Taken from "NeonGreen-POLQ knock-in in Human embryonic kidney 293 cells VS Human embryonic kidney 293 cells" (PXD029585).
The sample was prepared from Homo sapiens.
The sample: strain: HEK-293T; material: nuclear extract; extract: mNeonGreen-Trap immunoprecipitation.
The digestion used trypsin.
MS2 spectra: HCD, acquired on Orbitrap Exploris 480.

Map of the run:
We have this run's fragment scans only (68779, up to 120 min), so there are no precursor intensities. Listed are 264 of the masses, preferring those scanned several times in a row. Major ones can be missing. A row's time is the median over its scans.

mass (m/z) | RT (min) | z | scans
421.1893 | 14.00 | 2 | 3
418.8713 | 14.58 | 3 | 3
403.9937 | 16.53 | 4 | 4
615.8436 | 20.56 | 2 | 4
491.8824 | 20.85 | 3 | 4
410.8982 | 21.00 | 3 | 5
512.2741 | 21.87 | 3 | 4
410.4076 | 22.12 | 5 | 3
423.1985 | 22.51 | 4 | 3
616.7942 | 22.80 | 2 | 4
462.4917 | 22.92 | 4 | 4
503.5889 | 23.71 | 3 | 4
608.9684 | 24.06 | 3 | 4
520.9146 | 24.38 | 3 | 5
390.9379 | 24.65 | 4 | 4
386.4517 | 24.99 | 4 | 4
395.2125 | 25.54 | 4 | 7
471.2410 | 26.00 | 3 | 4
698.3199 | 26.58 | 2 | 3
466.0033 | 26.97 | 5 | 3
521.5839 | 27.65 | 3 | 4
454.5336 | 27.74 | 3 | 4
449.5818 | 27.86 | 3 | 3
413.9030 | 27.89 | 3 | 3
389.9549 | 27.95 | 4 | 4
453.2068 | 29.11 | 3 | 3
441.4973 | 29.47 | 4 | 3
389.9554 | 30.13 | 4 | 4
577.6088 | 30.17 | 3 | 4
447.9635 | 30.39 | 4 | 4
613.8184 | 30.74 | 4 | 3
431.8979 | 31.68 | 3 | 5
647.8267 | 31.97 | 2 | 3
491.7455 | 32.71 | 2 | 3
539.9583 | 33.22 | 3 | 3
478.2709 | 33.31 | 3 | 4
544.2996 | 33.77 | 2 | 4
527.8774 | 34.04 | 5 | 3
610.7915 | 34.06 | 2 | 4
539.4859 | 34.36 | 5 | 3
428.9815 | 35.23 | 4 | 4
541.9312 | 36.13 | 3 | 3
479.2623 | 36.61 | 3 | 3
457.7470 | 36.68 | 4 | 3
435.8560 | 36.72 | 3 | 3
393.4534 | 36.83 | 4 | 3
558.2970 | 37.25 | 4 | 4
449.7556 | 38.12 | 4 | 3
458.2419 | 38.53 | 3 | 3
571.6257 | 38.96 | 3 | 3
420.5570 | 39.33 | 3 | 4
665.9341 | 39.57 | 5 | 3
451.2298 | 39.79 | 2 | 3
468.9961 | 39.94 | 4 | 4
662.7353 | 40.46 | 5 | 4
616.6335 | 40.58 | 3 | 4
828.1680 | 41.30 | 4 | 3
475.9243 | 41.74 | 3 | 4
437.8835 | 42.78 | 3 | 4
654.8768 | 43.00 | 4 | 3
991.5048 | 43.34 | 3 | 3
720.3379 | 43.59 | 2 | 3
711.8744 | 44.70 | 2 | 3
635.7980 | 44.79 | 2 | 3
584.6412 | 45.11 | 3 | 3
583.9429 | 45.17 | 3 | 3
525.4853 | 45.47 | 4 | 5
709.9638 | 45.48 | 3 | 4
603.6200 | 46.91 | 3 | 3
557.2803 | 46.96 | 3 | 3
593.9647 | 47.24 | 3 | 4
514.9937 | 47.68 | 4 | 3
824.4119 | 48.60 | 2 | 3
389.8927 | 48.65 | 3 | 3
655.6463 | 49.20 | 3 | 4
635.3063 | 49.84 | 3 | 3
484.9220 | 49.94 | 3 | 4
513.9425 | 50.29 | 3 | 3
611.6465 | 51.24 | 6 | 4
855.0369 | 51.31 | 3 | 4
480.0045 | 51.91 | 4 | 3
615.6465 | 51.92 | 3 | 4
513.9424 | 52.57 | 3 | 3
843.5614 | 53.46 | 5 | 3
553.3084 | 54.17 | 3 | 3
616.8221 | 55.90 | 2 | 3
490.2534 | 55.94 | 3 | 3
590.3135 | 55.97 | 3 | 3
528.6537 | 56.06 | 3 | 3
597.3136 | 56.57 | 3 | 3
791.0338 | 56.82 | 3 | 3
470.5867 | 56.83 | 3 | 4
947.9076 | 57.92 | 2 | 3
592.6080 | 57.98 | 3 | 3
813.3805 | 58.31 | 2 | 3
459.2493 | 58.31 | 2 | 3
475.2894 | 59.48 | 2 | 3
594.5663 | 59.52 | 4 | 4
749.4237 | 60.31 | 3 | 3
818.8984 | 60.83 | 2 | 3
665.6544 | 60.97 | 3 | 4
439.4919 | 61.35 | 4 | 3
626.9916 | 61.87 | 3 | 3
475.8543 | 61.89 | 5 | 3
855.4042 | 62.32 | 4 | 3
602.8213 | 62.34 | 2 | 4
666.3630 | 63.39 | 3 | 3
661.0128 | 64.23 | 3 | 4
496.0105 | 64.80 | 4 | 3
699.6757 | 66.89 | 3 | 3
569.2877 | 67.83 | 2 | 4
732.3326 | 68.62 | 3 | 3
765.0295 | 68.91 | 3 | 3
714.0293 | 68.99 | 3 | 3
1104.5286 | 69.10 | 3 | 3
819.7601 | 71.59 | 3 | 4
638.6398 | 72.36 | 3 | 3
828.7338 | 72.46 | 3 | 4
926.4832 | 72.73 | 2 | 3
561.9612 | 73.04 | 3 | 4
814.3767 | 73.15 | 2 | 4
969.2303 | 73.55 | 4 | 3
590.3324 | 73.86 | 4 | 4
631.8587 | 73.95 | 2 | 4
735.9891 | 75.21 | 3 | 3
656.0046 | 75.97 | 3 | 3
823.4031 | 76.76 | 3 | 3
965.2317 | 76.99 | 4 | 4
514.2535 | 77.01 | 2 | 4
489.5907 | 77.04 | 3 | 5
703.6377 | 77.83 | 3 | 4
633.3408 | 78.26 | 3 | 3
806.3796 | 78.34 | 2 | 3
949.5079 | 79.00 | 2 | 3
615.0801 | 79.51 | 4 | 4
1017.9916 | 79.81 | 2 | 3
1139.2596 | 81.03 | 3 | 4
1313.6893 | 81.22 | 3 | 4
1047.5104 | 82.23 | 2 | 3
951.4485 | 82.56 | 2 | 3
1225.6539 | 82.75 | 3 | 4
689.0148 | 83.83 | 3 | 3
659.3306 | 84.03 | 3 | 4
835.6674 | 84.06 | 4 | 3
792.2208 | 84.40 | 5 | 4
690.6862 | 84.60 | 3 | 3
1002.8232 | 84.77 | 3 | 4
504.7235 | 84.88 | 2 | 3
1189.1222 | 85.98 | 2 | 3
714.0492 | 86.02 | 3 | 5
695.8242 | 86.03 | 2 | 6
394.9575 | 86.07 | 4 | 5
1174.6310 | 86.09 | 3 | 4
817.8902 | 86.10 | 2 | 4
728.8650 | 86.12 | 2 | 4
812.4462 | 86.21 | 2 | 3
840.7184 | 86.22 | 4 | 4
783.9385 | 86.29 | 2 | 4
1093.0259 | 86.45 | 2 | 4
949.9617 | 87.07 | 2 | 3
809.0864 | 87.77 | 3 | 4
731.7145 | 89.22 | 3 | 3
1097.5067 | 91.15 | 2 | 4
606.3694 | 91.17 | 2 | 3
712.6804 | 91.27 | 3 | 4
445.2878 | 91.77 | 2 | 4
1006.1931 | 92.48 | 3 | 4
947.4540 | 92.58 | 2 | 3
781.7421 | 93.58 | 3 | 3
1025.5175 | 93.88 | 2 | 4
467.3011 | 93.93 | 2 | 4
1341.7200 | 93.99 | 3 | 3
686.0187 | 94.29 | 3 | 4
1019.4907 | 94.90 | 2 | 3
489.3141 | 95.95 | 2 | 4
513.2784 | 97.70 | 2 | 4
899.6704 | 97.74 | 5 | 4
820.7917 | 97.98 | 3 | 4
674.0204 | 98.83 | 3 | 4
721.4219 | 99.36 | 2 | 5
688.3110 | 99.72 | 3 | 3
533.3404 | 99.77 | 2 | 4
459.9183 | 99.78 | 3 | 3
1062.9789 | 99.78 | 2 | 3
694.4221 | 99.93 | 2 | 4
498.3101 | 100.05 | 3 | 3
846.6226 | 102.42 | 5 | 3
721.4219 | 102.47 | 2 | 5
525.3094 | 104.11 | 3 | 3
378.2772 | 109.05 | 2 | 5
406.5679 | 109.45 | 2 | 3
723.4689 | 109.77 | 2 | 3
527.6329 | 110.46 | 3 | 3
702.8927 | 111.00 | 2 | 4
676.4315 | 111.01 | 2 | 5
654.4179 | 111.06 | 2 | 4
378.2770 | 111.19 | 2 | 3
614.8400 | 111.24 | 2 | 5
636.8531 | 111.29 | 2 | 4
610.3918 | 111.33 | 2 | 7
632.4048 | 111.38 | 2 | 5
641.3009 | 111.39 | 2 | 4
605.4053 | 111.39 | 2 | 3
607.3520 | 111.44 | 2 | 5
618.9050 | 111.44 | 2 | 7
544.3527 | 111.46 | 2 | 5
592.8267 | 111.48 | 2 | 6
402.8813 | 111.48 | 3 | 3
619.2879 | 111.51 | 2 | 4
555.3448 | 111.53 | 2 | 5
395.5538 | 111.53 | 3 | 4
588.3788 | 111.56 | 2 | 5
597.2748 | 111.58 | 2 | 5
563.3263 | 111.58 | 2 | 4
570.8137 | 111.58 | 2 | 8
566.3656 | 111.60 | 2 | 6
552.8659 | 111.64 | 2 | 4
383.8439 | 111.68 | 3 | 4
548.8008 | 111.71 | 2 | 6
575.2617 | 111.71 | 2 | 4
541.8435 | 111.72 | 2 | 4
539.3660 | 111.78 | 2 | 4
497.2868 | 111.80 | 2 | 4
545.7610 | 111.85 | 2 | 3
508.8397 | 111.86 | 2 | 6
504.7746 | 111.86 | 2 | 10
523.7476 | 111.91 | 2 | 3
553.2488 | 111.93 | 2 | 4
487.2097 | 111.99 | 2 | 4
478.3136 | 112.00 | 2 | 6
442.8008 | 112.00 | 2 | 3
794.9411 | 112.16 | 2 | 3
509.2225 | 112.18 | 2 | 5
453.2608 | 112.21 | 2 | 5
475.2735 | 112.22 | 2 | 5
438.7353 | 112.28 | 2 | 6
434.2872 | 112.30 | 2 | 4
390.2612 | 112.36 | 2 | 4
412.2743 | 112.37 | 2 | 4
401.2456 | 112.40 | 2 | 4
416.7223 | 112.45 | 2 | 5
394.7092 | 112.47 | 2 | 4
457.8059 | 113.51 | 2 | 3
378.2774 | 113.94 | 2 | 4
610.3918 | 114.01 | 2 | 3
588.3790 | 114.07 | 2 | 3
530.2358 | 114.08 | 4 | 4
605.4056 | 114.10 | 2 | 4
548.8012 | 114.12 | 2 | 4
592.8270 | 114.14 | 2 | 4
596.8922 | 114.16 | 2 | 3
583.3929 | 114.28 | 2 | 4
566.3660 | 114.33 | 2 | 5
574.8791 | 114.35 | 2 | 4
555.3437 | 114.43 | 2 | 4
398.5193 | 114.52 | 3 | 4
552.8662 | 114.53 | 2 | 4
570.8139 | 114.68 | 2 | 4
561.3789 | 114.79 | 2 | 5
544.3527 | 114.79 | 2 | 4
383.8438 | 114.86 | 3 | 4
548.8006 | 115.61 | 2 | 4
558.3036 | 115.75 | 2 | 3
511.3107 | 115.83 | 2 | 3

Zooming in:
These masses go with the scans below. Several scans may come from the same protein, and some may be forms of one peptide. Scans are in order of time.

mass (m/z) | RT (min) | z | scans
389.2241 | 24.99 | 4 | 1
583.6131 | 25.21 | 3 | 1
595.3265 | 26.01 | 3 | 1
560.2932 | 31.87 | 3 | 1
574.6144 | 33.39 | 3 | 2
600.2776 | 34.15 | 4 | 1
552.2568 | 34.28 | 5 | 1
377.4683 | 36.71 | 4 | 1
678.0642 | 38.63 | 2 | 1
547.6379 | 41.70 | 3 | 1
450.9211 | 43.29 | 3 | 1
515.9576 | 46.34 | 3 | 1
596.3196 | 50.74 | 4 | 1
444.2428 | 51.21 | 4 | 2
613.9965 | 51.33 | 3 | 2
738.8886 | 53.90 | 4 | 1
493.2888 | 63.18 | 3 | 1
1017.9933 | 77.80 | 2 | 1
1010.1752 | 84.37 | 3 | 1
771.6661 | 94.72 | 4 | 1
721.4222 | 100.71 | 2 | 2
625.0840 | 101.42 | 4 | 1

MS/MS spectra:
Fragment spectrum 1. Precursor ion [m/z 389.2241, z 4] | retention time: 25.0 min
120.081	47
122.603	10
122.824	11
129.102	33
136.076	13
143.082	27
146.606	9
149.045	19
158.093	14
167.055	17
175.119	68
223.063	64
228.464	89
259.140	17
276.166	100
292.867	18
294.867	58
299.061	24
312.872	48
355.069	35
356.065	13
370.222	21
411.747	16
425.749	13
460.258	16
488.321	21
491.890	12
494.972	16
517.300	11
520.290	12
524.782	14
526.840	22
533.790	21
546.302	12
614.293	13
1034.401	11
Peak labels: 143.08 (b2) | 158.09 (y1-NH3) | 175.12 (y1) | 259.14 (y2-NH3) | 276.17 (y2) | 370.22 (b4) | 425.75 (b9++) | 460.26 (b10-H2O++) | 488.32 (y4) | 524.78 (b11-H2O++) | 533.79 (b11++)
Best hit: AAARPKPSASEVLTR
Confidence: 0.90
From: Uncharacterized protein C15orf61 (C15orf61, A6NNL5)

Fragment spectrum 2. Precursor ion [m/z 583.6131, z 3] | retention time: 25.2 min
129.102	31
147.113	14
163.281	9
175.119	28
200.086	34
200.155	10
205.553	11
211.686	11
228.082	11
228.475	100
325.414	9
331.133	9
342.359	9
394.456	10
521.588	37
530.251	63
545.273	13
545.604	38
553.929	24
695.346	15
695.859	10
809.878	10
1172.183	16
Peak labels: nothing assigned
Best hit: none found

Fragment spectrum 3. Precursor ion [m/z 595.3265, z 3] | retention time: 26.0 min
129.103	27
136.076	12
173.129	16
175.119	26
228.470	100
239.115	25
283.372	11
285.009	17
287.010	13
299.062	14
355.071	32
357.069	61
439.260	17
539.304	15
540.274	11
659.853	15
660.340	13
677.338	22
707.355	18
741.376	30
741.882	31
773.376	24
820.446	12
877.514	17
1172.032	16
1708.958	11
Peak labels: nothing assigned
Best hit: no peptide assigned

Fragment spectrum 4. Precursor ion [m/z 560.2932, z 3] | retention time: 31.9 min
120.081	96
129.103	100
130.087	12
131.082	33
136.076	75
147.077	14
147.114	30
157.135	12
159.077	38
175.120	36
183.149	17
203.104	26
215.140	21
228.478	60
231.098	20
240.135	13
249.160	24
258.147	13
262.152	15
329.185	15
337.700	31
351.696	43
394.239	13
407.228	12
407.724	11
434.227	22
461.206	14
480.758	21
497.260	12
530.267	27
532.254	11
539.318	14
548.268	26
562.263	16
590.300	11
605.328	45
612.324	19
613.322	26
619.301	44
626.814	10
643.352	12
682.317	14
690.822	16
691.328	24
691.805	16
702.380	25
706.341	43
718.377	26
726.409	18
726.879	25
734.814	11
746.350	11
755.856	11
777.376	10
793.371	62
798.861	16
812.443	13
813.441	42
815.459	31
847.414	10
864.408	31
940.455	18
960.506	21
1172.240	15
Peak labels: 129.10 (y1-H2O) | 130.09 (y1-NH3) | 136.08 (imm(Y)) | 147.11 (y1) | 249.16 (a2) | 258.15 (y2-H2O) | 329.19 (int(KEA)) | 351.70 (b6++) | 434.23 (y4) | 530.27 (y5-H2O) | 548.27 (y5) | 605.33 (b5) | 619.30 (y6) | 702.38 (b6) | 706.34 (y7) | 793.37 (y8) | 815.46 (b7) | 864.41 (y9)
Best hit: YLKEAPLASSANGTEK
Confidence: 0.99
From: Solute carrier family 25 member 33 (SLC25A33, Q9BSK2)

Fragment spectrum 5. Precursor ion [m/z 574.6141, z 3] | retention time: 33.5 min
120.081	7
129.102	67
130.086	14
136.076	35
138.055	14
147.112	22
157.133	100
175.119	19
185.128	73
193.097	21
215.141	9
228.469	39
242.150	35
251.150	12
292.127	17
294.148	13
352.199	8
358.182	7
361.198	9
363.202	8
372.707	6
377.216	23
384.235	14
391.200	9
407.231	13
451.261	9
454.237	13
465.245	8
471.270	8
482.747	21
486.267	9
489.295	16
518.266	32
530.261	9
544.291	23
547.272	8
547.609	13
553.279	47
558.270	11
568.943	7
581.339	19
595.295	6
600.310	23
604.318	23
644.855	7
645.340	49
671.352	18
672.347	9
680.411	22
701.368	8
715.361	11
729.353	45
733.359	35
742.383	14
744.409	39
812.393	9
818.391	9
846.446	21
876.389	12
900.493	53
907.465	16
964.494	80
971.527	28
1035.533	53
Peak labels: 120.08 (b2-NH3++) | 175.12 (y1) | 294.15 (y4-NH3++) | 358.18 (y5-H2O++) | 361.20 (y2) | 384.24 (b3) | 454.24 (b4-NH3) | 471.27 (b4) | 489.30 (y3) | 553.28 (parent-CH4SO+++) | 568.94 (parent-NH3+++) | 600.31 (b5) | 604.32 (y4) | 729.35 (b6) | 733.36 (y5) | 812.39 (b7-CH4SO) | 846.45 (y6) | 876.39 (b7)
Best hit: RVQSEEM(ox)LEDKWR
Confidence: 0.99
From: Probable ATP-dependent RNA helicase DHX37 (DHX37, Q8IY37)

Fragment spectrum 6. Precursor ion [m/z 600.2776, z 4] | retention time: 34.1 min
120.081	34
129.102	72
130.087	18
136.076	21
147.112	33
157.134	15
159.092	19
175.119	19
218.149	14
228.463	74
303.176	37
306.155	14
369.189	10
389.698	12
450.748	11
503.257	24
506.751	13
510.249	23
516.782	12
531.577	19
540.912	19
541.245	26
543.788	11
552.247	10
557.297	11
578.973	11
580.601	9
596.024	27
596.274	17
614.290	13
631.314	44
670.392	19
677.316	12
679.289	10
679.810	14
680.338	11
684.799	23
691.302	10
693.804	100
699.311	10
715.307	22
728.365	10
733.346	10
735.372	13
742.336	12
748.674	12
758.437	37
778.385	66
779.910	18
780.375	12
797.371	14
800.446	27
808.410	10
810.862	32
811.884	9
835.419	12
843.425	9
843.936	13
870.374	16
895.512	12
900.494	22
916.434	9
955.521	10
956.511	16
Peak labels: 120.08 (imm(F)) | 159.09 (imm(W)) | 175.12 (y1) | 303.18 (y2) | 369.19 (b3) | 389.70 (y6++) | 503.26 (y4) | 506.75 (y8++) | 510.25 (y13+++) | 540.91 (b14+++) | 541.25 (b14+++ iso1) | 596.02 (parent-NH3++++) | 596.27 (parent-NH3++++ iso1) | 614.29 (y5-NH3) | 631.31 (y5) | 677.32 (y17+++) | 684.80 (b12-H2O++) | 693.80 (b12++) | 699.31 (b18+++) | 742.34 (b13++) | 778.39 (y6) | 810.86 (b14++) | 870.37 (b7)
Best hit: RPDEGWEARDSSPHFQAEQR
Confidence: 0.90
From: SUN domain-containing protein 2 (SUN2, Q9UH99)

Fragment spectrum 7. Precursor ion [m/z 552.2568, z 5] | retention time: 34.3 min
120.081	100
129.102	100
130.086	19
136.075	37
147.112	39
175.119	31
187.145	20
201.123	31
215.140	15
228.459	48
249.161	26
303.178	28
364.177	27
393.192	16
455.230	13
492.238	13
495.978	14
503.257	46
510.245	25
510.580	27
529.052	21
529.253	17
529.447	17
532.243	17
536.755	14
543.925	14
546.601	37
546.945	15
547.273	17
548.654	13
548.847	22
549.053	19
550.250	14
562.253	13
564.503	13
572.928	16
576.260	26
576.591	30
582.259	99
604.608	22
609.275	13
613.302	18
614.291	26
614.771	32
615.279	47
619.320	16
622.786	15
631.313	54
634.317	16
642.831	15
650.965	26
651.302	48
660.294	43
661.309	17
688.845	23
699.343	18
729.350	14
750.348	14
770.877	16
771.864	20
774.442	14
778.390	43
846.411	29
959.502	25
Peak labels: 120.08 (imm(F)) | 175.12 (y1) | 303.18 (y2) | 364.18 (b6++) | 503.26 (y4) | 510.25 (y13+++) | 510.58 (y13+++ iso1) | 529.05 (y22^5) | 529.25 (y22^5 iso1) | 548.65 (parent-NH3^5) | 550.25 (b9++) | 582.26 (b15+++) | 613.30 (y5-H2O) | 614.29 (y5-NH3) | 614.77 (b10++) | 615.28 (y15+++) | 631.31 (y5) | 651.30 (y11++) | 660.29 (b17+++) | 729.35 (y12++) | 778.39 (y6)
Best hit: DSRRPDEGWEARDSSPHFQAEQR selected as M+1
Confidence: 0.99
From: SUN domain-containing protein 2 (SUN2, Q9UH99)

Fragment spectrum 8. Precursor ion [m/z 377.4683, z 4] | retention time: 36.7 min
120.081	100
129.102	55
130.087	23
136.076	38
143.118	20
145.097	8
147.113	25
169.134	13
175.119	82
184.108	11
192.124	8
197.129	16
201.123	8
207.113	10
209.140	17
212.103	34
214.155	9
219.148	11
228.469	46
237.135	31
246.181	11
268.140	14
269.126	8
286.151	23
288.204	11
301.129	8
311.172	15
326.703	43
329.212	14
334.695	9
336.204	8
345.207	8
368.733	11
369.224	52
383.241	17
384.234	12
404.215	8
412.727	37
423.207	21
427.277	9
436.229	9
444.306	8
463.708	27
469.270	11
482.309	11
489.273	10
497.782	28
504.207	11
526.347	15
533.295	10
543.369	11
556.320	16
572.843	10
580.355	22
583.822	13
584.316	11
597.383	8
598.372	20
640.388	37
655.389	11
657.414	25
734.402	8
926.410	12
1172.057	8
Peak labels: 175.12 (y1) | 214.16 (a2) | 326.70 (y5++) | 404.22 (y7-NH3++) | 412.73 (y7++) | 469.27 (y8++) | 497.78 (y9++) | 533.30 (y10++) | 583.82 (y11++)
Best hit: QIVTAGLGDHLARR
Confidence: 0.99
From: Probable ATP-dependent RNA helicase DHX37 (DHX37, Q8IY37)
Probably mixed in: ERHPGSFDVVHVK, 4+, precursor 377.45. Ions: 147.11 (y1) | 246.18 (y2) | 286.15 (b2) | 383.24 (y3) | 423.21 (b3) | 482.31 (y4) | 926.41 (b8)

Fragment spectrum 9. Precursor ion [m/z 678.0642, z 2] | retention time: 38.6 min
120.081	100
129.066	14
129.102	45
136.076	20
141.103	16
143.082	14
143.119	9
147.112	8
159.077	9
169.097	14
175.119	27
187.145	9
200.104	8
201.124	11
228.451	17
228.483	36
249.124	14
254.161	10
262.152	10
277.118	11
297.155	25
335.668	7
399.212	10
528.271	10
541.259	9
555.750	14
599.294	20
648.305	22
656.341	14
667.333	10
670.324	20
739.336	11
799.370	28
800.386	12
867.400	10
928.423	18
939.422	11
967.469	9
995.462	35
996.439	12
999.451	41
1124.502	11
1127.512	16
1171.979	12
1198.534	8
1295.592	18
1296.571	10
Peak labels: nothing assigned
Best hit: unidentified
Several fragments fit a peptide of similar m/z: AAFEPRPGEDSAGQPAQAEEAAEHSR, 4+, precursor 677.81. Ions: 143.08 (b2) | 175.12 (y1) | 262.15 (y2) | 399.21 (y3) | 670.32 (y6) | 799.37 (y7) | 999.45 (y9) | 1127.51 (y10) | 1295.59 (y12)

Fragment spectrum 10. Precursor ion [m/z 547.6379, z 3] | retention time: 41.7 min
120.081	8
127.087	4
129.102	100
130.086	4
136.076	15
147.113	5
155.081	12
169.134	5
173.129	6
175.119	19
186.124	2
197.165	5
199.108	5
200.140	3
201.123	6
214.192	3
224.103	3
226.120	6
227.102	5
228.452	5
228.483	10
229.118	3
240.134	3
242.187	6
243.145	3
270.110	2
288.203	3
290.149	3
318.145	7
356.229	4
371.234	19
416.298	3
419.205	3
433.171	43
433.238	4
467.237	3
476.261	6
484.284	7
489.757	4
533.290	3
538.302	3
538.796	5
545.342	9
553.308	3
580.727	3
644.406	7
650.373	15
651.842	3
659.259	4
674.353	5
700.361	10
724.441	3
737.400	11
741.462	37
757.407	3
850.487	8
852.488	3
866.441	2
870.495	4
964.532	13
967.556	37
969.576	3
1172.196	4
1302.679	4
Peak labels: 136.08 (imm(Y)) | 175.12 (y1) | 200.14 (y3-NH3++) | 214.19 (a2) | 242.19 (b2) | 288.20 (y2) | 318.15 (int(PGY)) | 371.23 (y6++) | 416.30 (y3) | 433.17 (int(PGYD)) | 484.28 (y8++) | 533.29 (y9-NH3++) | 545.34 (y4) | 644.41 (y5) | 651.84 (y11++) | 674.35 (b6) | 700.36 (y12++) | 724.44 (y6-NH3) | 741.46 (y6) | 852.49 (y7-H2O) | 870.50 (y7) | 967.56 (y8) | 1302.68 (y11)
Best hit: KIPGYDPEPVEKLR
Confidence: 0.99
From: Nucleolar MIF4G domain-containing protein 1 (NOM1, Q5C9Z4)

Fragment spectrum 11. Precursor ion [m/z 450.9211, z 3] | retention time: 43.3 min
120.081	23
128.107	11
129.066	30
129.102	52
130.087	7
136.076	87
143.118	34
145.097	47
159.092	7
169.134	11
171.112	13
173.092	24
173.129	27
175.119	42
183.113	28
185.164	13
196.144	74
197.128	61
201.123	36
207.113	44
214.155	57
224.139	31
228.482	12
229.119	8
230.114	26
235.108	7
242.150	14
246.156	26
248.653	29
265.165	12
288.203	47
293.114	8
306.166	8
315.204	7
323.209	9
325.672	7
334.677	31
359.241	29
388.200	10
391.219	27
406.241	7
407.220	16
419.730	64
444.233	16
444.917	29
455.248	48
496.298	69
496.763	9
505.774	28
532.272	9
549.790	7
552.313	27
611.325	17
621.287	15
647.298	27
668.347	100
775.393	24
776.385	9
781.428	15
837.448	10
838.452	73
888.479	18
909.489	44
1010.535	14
Relative to scan 8, this peptide measures about 156.10 Da lighter. The peaks in common include that scan's y1. Shifted by that mass, divided by the ion's charge: scan 8's y5++ to 248.65 (y4++ here), y7++ to 334.68 (y6++ here), y8++ to 391.22 (y7++ here), y9++ to 419.73 (y8++ here), y10++ to 455.25 (y9++ here).
Peak labels: 129.07 (int(AG)) | 143.12 (int(GL-CO)) | 145.10 (int(TA-CO)) | 171.11 (int(GL)) | 173.09 (int(TA)) | 173.13 (int(VT-CO)) | 175.12 (y1) | 183.11 (int(VT-H2O)) | 201.12 (int(VT)) | 214.16 (a2) | 224.14 (b2-H2O) | 230.11 (int(TAG)) | 242.15 (b2) | 246.16 (y2) | 248.65 (y4++) | 306.17 (y5++) | 323.21 (b3-H2O) | 325.67 (y6-H2O++) | 334.68 (y6++) | 359.24 (y3) | 391.22 (y7++) | 419.73 (y8++) | 444.92 (parent-H2O+++) | 455.25 (y9++) | 496.30 (y4) | 496.76 (b10++) | 505.77 (y10++) | 552.31 (b6-H2O) | 611.33 (y5) | 668.35 (y6) | 781.43 (y7) | 837.45 (b9-H2O) | 838.45 (y8) | 909.49 (y9) | 1010.54 (y10)
Best hit: QIVTAGLGDHLAR
Confidence: 0.99
From: Probable ATP-dependent RNA helicase DHX37 (DHX37, Q8IY37)

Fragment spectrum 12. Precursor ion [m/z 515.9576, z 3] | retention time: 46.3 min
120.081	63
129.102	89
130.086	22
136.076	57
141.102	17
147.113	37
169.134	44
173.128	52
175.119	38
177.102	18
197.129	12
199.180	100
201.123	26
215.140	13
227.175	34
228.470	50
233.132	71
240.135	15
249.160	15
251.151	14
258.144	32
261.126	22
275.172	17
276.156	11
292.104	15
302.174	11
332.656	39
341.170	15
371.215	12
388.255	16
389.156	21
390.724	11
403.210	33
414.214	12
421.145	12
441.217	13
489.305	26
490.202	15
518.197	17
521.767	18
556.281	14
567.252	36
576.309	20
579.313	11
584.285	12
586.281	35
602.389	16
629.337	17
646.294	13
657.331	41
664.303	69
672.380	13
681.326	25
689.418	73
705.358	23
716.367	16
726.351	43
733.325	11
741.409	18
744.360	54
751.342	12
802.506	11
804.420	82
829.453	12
Peak labels: 129.10 (y1-H2O) | 130.09 (y1-NH3) | 147.11 (y1) | 258.14 (y2-NH3) | 275.17 (y2) | 388.26 (y3) | 489.31 (y4) | 602.39 (y5) | 629.34 (a7) | 657.33 (b7) | 689.42 (y6) | 716.37 (a8) | 726.35 (b8-H2O) | 744.36 (b8) | 802.51 (y7)
Best hit: SAREAAASLSLTLQK
Confidence: 0.99
From: SUN domain-containing protein 2 (SUN2, Q9UH99)

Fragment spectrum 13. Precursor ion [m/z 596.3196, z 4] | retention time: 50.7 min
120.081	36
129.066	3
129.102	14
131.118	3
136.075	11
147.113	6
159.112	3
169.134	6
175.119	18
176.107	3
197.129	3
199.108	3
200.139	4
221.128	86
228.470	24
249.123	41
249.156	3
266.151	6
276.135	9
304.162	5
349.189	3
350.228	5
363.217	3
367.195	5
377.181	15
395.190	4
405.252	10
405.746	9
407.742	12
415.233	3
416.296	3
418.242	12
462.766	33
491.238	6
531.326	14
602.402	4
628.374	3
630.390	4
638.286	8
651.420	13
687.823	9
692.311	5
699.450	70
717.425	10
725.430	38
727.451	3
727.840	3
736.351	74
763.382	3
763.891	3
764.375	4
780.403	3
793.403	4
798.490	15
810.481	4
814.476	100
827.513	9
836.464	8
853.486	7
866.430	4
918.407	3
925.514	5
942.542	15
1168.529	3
Peak labels: 120.08 (imm(F)) | 175.12 (y1) | 304.16 (y2) | 415.23 (int(PAVF)) | 491.24 (y12+++) | 638.29 (y10++) | 651.42 (b7) | 687.82 (y11++) | 692.31 (y5) | 727.84 (y12-NH3++) | 736.35 (y12++) | 798.49 (b8) | 866.43 (y14++) | 918.41 (y7)
Best hit: ALAKPAVFIPVNRSPEMQEER
Confidence: 0.90
From: Probable ATP-dependent RNA helicase DHX37 (DHX37, Q8IY37)

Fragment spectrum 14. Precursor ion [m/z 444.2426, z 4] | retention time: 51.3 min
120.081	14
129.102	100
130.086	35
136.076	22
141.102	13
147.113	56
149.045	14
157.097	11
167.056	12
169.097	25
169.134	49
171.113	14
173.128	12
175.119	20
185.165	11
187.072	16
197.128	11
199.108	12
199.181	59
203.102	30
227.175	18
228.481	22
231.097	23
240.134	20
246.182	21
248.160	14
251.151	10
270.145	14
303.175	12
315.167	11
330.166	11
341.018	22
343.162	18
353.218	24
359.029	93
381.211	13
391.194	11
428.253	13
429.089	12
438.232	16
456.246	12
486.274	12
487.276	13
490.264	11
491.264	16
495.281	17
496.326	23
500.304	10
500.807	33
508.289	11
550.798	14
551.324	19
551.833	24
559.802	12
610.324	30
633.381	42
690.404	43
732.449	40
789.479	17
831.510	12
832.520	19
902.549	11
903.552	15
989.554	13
Peak labels: 129.10 (y1-H2O) | 130.09 (y1-NH3) | 147.11 (y1) | 187.07 (b2) | 246.18 (y2) | 330.17 (int(VTE)) | 381.21 (b4-H2O) | 428.25 (a5) | 438.23 (b5-H2O) | 456.25 (b5) | 486.27 (y8-H2O++) | 487.28 (int(VHHI)) | 495.28 (y8++) | 496.33 (y4) | 550.80 (y9-H2O++) | 559.80 (y9++) | 610.32 (y10++) | 633.38 (y5) | 732.45 (y6) | 989.55 (y8)
Best hit: EGVIGVTEEQVHHIVK
Confidence: 0.99
From: SUN domain-containing protein 2 (SUN2, Q9UH99)

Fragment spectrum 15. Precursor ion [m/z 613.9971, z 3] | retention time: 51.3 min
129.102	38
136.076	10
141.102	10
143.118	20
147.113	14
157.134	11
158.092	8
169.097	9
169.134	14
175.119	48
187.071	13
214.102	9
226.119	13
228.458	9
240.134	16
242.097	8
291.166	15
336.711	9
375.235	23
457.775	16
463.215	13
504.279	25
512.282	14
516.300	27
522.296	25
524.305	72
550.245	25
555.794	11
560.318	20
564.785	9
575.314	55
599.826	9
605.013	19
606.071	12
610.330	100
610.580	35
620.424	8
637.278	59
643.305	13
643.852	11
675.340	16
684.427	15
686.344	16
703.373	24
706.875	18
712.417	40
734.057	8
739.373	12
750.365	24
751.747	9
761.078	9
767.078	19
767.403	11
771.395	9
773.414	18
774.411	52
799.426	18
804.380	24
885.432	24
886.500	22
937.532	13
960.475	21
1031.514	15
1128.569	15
Peak labels: 158.09 (y1-NH3) | 175.12 (y1) | 226.12 (int(PAG)) | 375.24 (y3) | 516.30 (b4) | 560.32 (y5) | 564.79 (y11++) | 675.34 (y6) | 684.43 (a6) | 712.42 (b6) | 804.38 (y7) | 885.43 (y8-H2O) | 937.53 (b9) | 960.48 (y9) | 1031.51 (y10) | 1128.57 (y11)
Best hit: RVM(ox)IPVPAGVEDGQTVR
Confidence: 0.99
From: DnaJ homolog subfamily A member 3, mitochondrial (DNAJA3, Q96EY1)

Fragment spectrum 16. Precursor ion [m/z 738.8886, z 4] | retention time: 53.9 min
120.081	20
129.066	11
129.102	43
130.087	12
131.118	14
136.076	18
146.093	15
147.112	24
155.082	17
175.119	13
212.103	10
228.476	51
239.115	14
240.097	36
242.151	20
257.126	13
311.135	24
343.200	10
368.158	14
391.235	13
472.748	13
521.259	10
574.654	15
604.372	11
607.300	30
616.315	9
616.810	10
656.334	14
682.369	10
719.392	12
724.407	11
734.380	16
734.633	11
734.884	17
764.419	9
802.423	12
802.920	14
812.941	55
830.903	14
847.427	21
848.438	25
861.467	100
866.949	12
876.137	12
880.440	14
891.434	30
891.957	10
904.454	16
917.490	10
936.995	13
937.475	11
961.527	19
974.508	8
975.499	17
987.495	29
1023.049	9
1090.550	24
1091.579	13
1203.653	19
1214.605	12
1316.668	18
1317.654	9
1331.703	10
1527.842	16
Peak labels: 129.07 (int(AG)) | 129.10 (y1-H2O) | 130.09 (y1-NH3) | 147.11 (y1) | 155.08 (int(GP)) | 212.10 (int(GPG)) | 239.12 (b2-H2O) | 240.10 (b2-NH3) | 242.15 (int(QL)) | 257.13 (b2) | 311.14 (b3-NH3) | 368.16 (b4-NH3) | 391.24 (int(PPPV)) | 472.75 (y8-NH3++) | 574.65 (y15+++) | 604.37 (y5) | 607.30 (b13-H2O++) | 616.32 (b13++) | 682.37 (y18+++) | 719.39 (y6) | 734.38 (parent-H2O++++) | 734.63 (parent-NH3++++) | 734.88 (parent-NH3++++ iso1) | 764.42 (y13++) | 802.42 (b17-H2O++) | 802.92 (b17-NH3++) | 812.94 (y14++) | 848.44 (y7) | 861.47 (y15++) | 866.95 (b18-NH3++) | 891.43 (b10-NH3) | 917.49 (y16-NH3++) | 961.53 (y8) | 974.51 (y17++) | 987.50 (b11-H2O) | 1023.05 (y18++) | 1090.55 (y9) | 1203.65 (y10) | 1331.70 (y11) | 1527.84 (y13)
Best hit: QQAGPGPSKGPPEPPPVQLELEDKDTLK
Confidence: 0.99
From: Probable ATP-dependent RNA helicase DHX37 (DHX37, Q8IY37)

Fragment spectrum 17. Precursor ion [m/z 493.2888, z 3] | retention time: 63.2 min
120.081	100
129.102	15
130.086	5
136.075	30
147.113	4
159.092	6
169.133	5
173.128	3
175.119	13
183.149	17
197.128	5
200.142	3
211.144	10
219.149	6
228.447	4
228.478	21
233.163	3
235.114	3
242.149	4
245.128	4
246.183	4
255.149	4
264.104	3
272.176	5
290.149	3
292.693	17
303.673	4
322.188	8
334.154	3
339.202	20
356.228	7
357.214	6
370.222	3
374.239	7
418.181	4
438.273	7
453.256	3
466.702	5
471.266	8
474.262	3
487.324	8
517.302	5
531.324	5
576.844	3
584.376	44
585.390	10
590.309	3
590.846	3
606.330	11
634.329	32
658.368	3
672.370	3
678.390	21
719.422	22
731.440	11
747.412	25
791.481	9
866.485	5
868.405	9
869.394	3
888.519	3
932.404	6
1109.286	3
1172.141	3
Peak labels: 120.08 (imm(F)) | 129.10 (y1-H2O) | 130.09 (y1-NH3) | 136.08 (imm(Y)) | 147.11 (y1) | 183.15 (int(PI-CO)) | 211.14 (int(PI)) | 242.15 (int(IQ)) | 245.13 (int(FP)) | 246.18 (y2) | 292.69 (y5++) | 339.20 (int(PIQ)) | 356.23 (y3-H2O) | 357.21 (y3-NH3) | 370.22 (b4) | 374.24 (y3) | 438.27 (int(PIQV)) | 453.26 (b5-H2O) | 471.27 (b5) | 487.32 (y4) | 584.38 (y5) | 634.33 (b6) | 719.42 (a7) | 731.44 (y6) | 747.41 (b7)
Best hit: GRGVTYLFPIQVK
Confidence: 0.99
From: ATP-dependent RNA helicase DDX50 (DDX50, Q9BQ39)

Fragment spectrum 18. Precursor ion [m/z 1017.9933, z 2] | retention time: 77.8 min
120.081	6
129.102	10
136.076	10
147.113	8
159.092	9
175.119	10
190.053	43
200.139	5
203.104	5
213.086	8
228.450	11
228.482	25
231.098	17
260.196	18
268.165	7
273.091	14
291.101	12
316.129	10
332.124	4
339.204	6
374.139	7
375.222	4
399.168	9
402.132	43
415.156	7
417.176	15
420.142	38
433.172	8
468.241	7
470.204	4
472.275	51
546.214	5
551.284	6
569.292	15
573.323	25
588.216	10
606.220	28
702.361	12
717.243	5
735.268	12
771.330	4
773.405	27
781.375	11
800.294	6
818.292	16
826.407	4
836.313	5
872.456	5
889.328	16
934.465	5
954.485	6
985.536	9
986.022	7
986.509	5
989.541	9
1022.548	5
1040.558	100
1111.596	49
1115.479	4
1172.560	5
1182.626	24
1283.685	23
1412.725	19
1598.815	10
Peak labels: nothing assigned
Best hit: no peptide assigned

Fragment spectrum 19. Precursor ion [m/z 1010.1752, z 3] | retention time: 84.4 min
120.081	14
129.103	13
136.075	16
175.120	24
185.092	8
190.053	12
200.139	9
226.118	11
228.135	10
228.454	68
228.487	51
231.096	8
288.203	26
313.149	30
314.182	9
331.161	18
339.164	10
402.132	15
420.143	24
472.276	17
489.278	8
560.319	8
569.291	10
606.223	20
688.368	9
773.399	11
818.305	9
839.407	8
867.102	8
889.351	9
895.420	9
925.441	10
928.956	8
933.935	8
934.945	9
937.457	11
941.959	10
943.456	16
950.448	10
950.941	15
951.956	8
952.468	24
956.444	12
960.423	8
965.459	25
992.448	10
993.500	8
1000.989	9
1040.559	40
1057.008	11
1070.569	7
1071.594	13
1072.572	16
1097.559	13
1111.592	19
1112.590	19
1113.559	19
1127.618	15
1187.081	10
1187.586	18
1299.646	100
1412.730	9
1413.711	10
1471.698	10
Peak labels: 120.08 (imm(F)) | 136.08 (imm(Y)) | 175.12 (y1) | 185.09 (b2-H2O) | 313.15 (b3-H2O) | 331.16 (b3) | 773.40 (y14++) | 1057.01 (y19++) | 1113.56 (y20++) | 1187.08 (y21++) | 1187.59 (y21++ iso1) | 1299.65 (y23++)
Best hit: TTQVPQFLYEAGFSSEDSIIGVTEPRR selected as M+1
Confidence: 0.90
From: Probable ATP-dependent RNA helicase DHX37 (DHX37, Q8IY37)

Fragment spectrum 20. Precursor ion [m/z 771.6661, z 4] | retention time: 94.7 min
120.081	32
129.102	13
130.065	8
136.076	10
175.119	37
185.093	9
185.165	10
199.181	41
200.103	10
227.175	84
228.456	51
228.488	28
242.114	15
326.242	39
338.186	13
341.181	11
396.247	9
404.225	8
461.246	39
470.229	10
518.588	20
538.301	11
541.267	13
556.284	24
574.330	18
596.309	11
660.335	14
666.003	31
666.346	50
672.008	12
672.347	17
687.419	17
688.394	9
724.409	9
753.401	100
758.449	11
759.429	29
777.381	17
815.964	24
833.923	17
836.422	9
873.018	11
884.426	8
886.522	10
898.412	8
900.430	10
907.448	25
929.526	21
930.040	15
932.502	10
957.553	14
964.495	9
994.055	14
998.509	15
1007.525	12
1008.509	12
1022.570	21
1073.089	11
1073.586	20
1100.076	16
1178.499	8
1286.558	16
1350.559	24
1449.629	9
Peak labels: 120.08 (imm(F)) | 175.12 (y1) | 185.09 (b2) | 338.19 (int(IHS)) | 404.23 (y4) | 461.25 (y5) | 518.59 (b14+++) | 556.28 (b15+++) | 574.33 (y6) | 672.01 (b18+++) | 672.35 (b18+++ iso1) | 687.42 (y7) | 758.45 (y8) | 777.38 (b14++) | 833.92 (b15++) | 886.52 (y9) | 907.45 (b16++) | 957.55 (y10) | 998.51 (b18-H2O++) | 1007.53 (b18++)
Best hit: SPVFRRDGADIHSDLFISIAQALLGGTAR
Confidence: 0.90
From: DnaJ homolog subfamily A member 3, mitochondrial (DNAJA3, Q96EY1)

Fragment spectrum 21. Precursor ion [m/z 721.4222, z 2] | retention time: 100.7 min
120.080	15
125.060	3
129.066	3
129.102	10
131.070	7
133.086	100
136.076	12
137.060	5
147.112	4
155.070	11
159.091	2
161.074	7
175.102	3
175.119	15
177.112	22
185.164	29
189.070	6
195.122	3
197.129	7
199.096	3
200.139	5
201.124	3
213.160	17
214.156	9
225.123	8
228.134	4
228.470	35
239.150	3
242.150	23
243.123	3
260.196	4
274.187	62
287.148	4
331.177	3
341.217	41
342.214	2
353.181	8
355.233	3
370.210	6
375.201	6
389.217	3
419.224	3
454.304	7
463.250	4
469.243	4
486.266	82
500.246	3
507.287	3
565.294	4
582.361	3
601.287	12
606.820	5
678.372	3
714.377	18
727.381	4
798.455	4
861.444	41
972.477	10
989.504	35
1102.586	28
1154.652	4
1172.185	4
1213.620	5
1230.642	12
Peak labels: nothing assigned
Best hit: no reliable match

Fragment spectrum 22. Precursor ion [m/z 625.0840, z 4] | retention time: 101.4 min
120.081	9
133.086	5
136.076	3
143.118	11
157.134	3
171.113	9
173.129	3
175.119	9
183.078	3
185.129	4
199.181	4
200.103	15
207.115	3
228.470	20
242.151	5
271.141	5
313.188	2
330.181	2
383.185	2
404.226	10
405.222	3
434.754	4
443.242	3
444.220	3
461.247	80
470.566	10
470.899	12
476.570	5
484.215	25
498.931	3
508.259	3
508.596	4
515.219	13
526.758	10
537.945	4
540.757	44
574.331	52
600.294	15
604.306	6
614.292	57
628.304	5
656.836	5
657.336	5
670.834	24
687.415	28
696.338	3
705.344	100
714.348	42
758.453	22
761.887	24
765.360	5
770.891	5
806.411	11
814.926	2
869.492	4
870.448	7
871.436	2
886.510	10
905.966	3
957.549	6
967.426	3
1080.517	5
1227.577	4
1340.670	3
Compared with scan 20, the neutral mass is about 586.33 Da lighter. Shared peaks include that scan's y1, y4, y5, y6, y7, y8, y9 and y10. Moved by the same mass, divided by the ion's charge: that scan's b14++ to 484.22 (b9++ here), b15++ to 540.76 (b10++ here), b16++ to 614.29 (b11++ here), b18++ to 714.35 (b13++ here), b18+++ to 476.57 (b13+++ here).
Peak labels: 120.08 (imm(F)) | 143.12 (int(LG-CO)) | 157.13 (int(IA-CO)) | 171.11 (int(LG)) | 175.12 (y1) | 185.13 (int(IA)) | 200.10 (int(AQ)) | 271.14 (int(AQA)) | 313.19 (int(IAQ)) | 330.18 (y3-NH3) | 383.19 (b7++) | 404.23 (y4) | 434.75 (y9-H2O++) | 443.24 (y5-H2O) | 444.22 (y5-NH3) | 461.25 (y5) | 476.57 (b13+++) | 484.22 (b9++) | 515.22 (b5) | 537.95 (b15+++) | 540.76 (b10++) | 574.33 (y6) | 604.31 (b17+++) | 614.29 (b11++) | 628.30 (b6) | 670.83 (b12++) | 687.42 (y7) | 705.34 (b13-H2O++) | 714.35 (b13++) | 758.45 (y8) | 761.89 (b14-H2O++) | 765.36 (b7) | 770.89 (b14++) | 806.41 (b15++) | 869.49 (y9-NH3) | 870.45 (b16++) | 886.51 (y9) | 905.97 (b17++) | 957.55 (y10) | 967.43 (b9) | 1080.52 (b10) | 1227.58 (b11) | 1340.67 (b12)
Best hit: RDGADIHSDLFISIAQALLGGTAR
Confidence: 0.99
From: DnaJ homolog subfamily A member 3, mitochondrial (DNAJA3, Q96EY1)

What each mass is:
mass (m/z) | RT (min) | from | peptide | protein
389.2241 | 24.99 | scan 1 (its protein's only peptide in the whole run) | AAARPKPSASEVLTR | C15orf61 (rests on one peptide)
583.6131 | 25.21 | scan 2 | no label | -
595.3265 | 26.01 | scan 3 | no label | -
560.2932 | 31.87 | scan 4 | YLKEAPLASSANGTEK | SLC25A33
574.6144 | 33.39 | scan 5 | RVQSEEM(ox)LEDKWR | DHX37
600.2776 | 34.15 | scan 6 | RPDEGWEARDSSPHFQAEQR | SUN2
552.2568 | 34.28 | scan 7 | DSRRPDEGWEARDSSPHFQAEQR selected as M+1 | SUN2
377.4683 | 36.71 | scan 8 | QIVTAGLGDHLARR | DHX37
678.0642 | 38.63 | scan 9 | no label | -
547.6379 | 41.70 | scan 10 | KIPGYDPEPVEKLR | NOM1
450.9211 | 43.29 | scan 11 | QIVTAGLGDHLAR | DHX37
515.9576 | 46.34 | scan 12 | SAREAAASLSLTLQK | SUN2
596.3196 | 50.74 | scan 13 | ALAKPAVFIPVNRSPEMQEER | DHX37
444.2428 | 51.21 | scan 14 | EGVIGVTEEQVHHIVK | SUN2
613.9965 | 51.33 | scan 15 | RVM(ox)IPVPAGVEDGQTVR | DNAJA3
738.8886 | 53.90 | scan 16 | QQAGPGPSKGPPEPPPVQLELEDKDTLK | DHX37
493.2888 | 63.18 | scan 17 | GRGVTYLFPIQVK | DDX50
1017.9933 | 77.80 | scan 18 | no label | -
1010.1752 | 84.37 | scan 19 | TTQVPQFLYEAGFSSEDSIIGVTEPRR selected as M+1 | DHX37
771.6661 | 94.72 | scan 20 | SPVFRRDGADIHSDLFISIAQALLGGTAR | DNAJA3
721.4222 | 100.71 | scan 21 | no label | -
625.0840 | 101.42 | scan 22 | RDGADIHSDLFISIAQALLGGTAR | DNAJA3

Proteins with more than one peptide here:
- Scans 5, 8, 11, 13, 16 and 19: 6 peptides of Probable ATP-dependent RNA helicase DHX37 (DHX37, Q8IY37). These scans cover residues 14-41, 229-249, 282-308 and 927-952 of its 1157 residues.
- Scans 6, 7, 12 and 14: 4 peptides of SUN domain-containing protein 2 (SUN2, Q9UH99). These scans cover residues 253-275 and 503-533 of its 717 residues.
- Scans 15, 20 and 22: 3 peptides of DnaJ homolog subfamily A member 3, mitochondrial (DNAJA3, Q96EY1). These scans cover residues 303-319 and 336-364 of its 480 residues.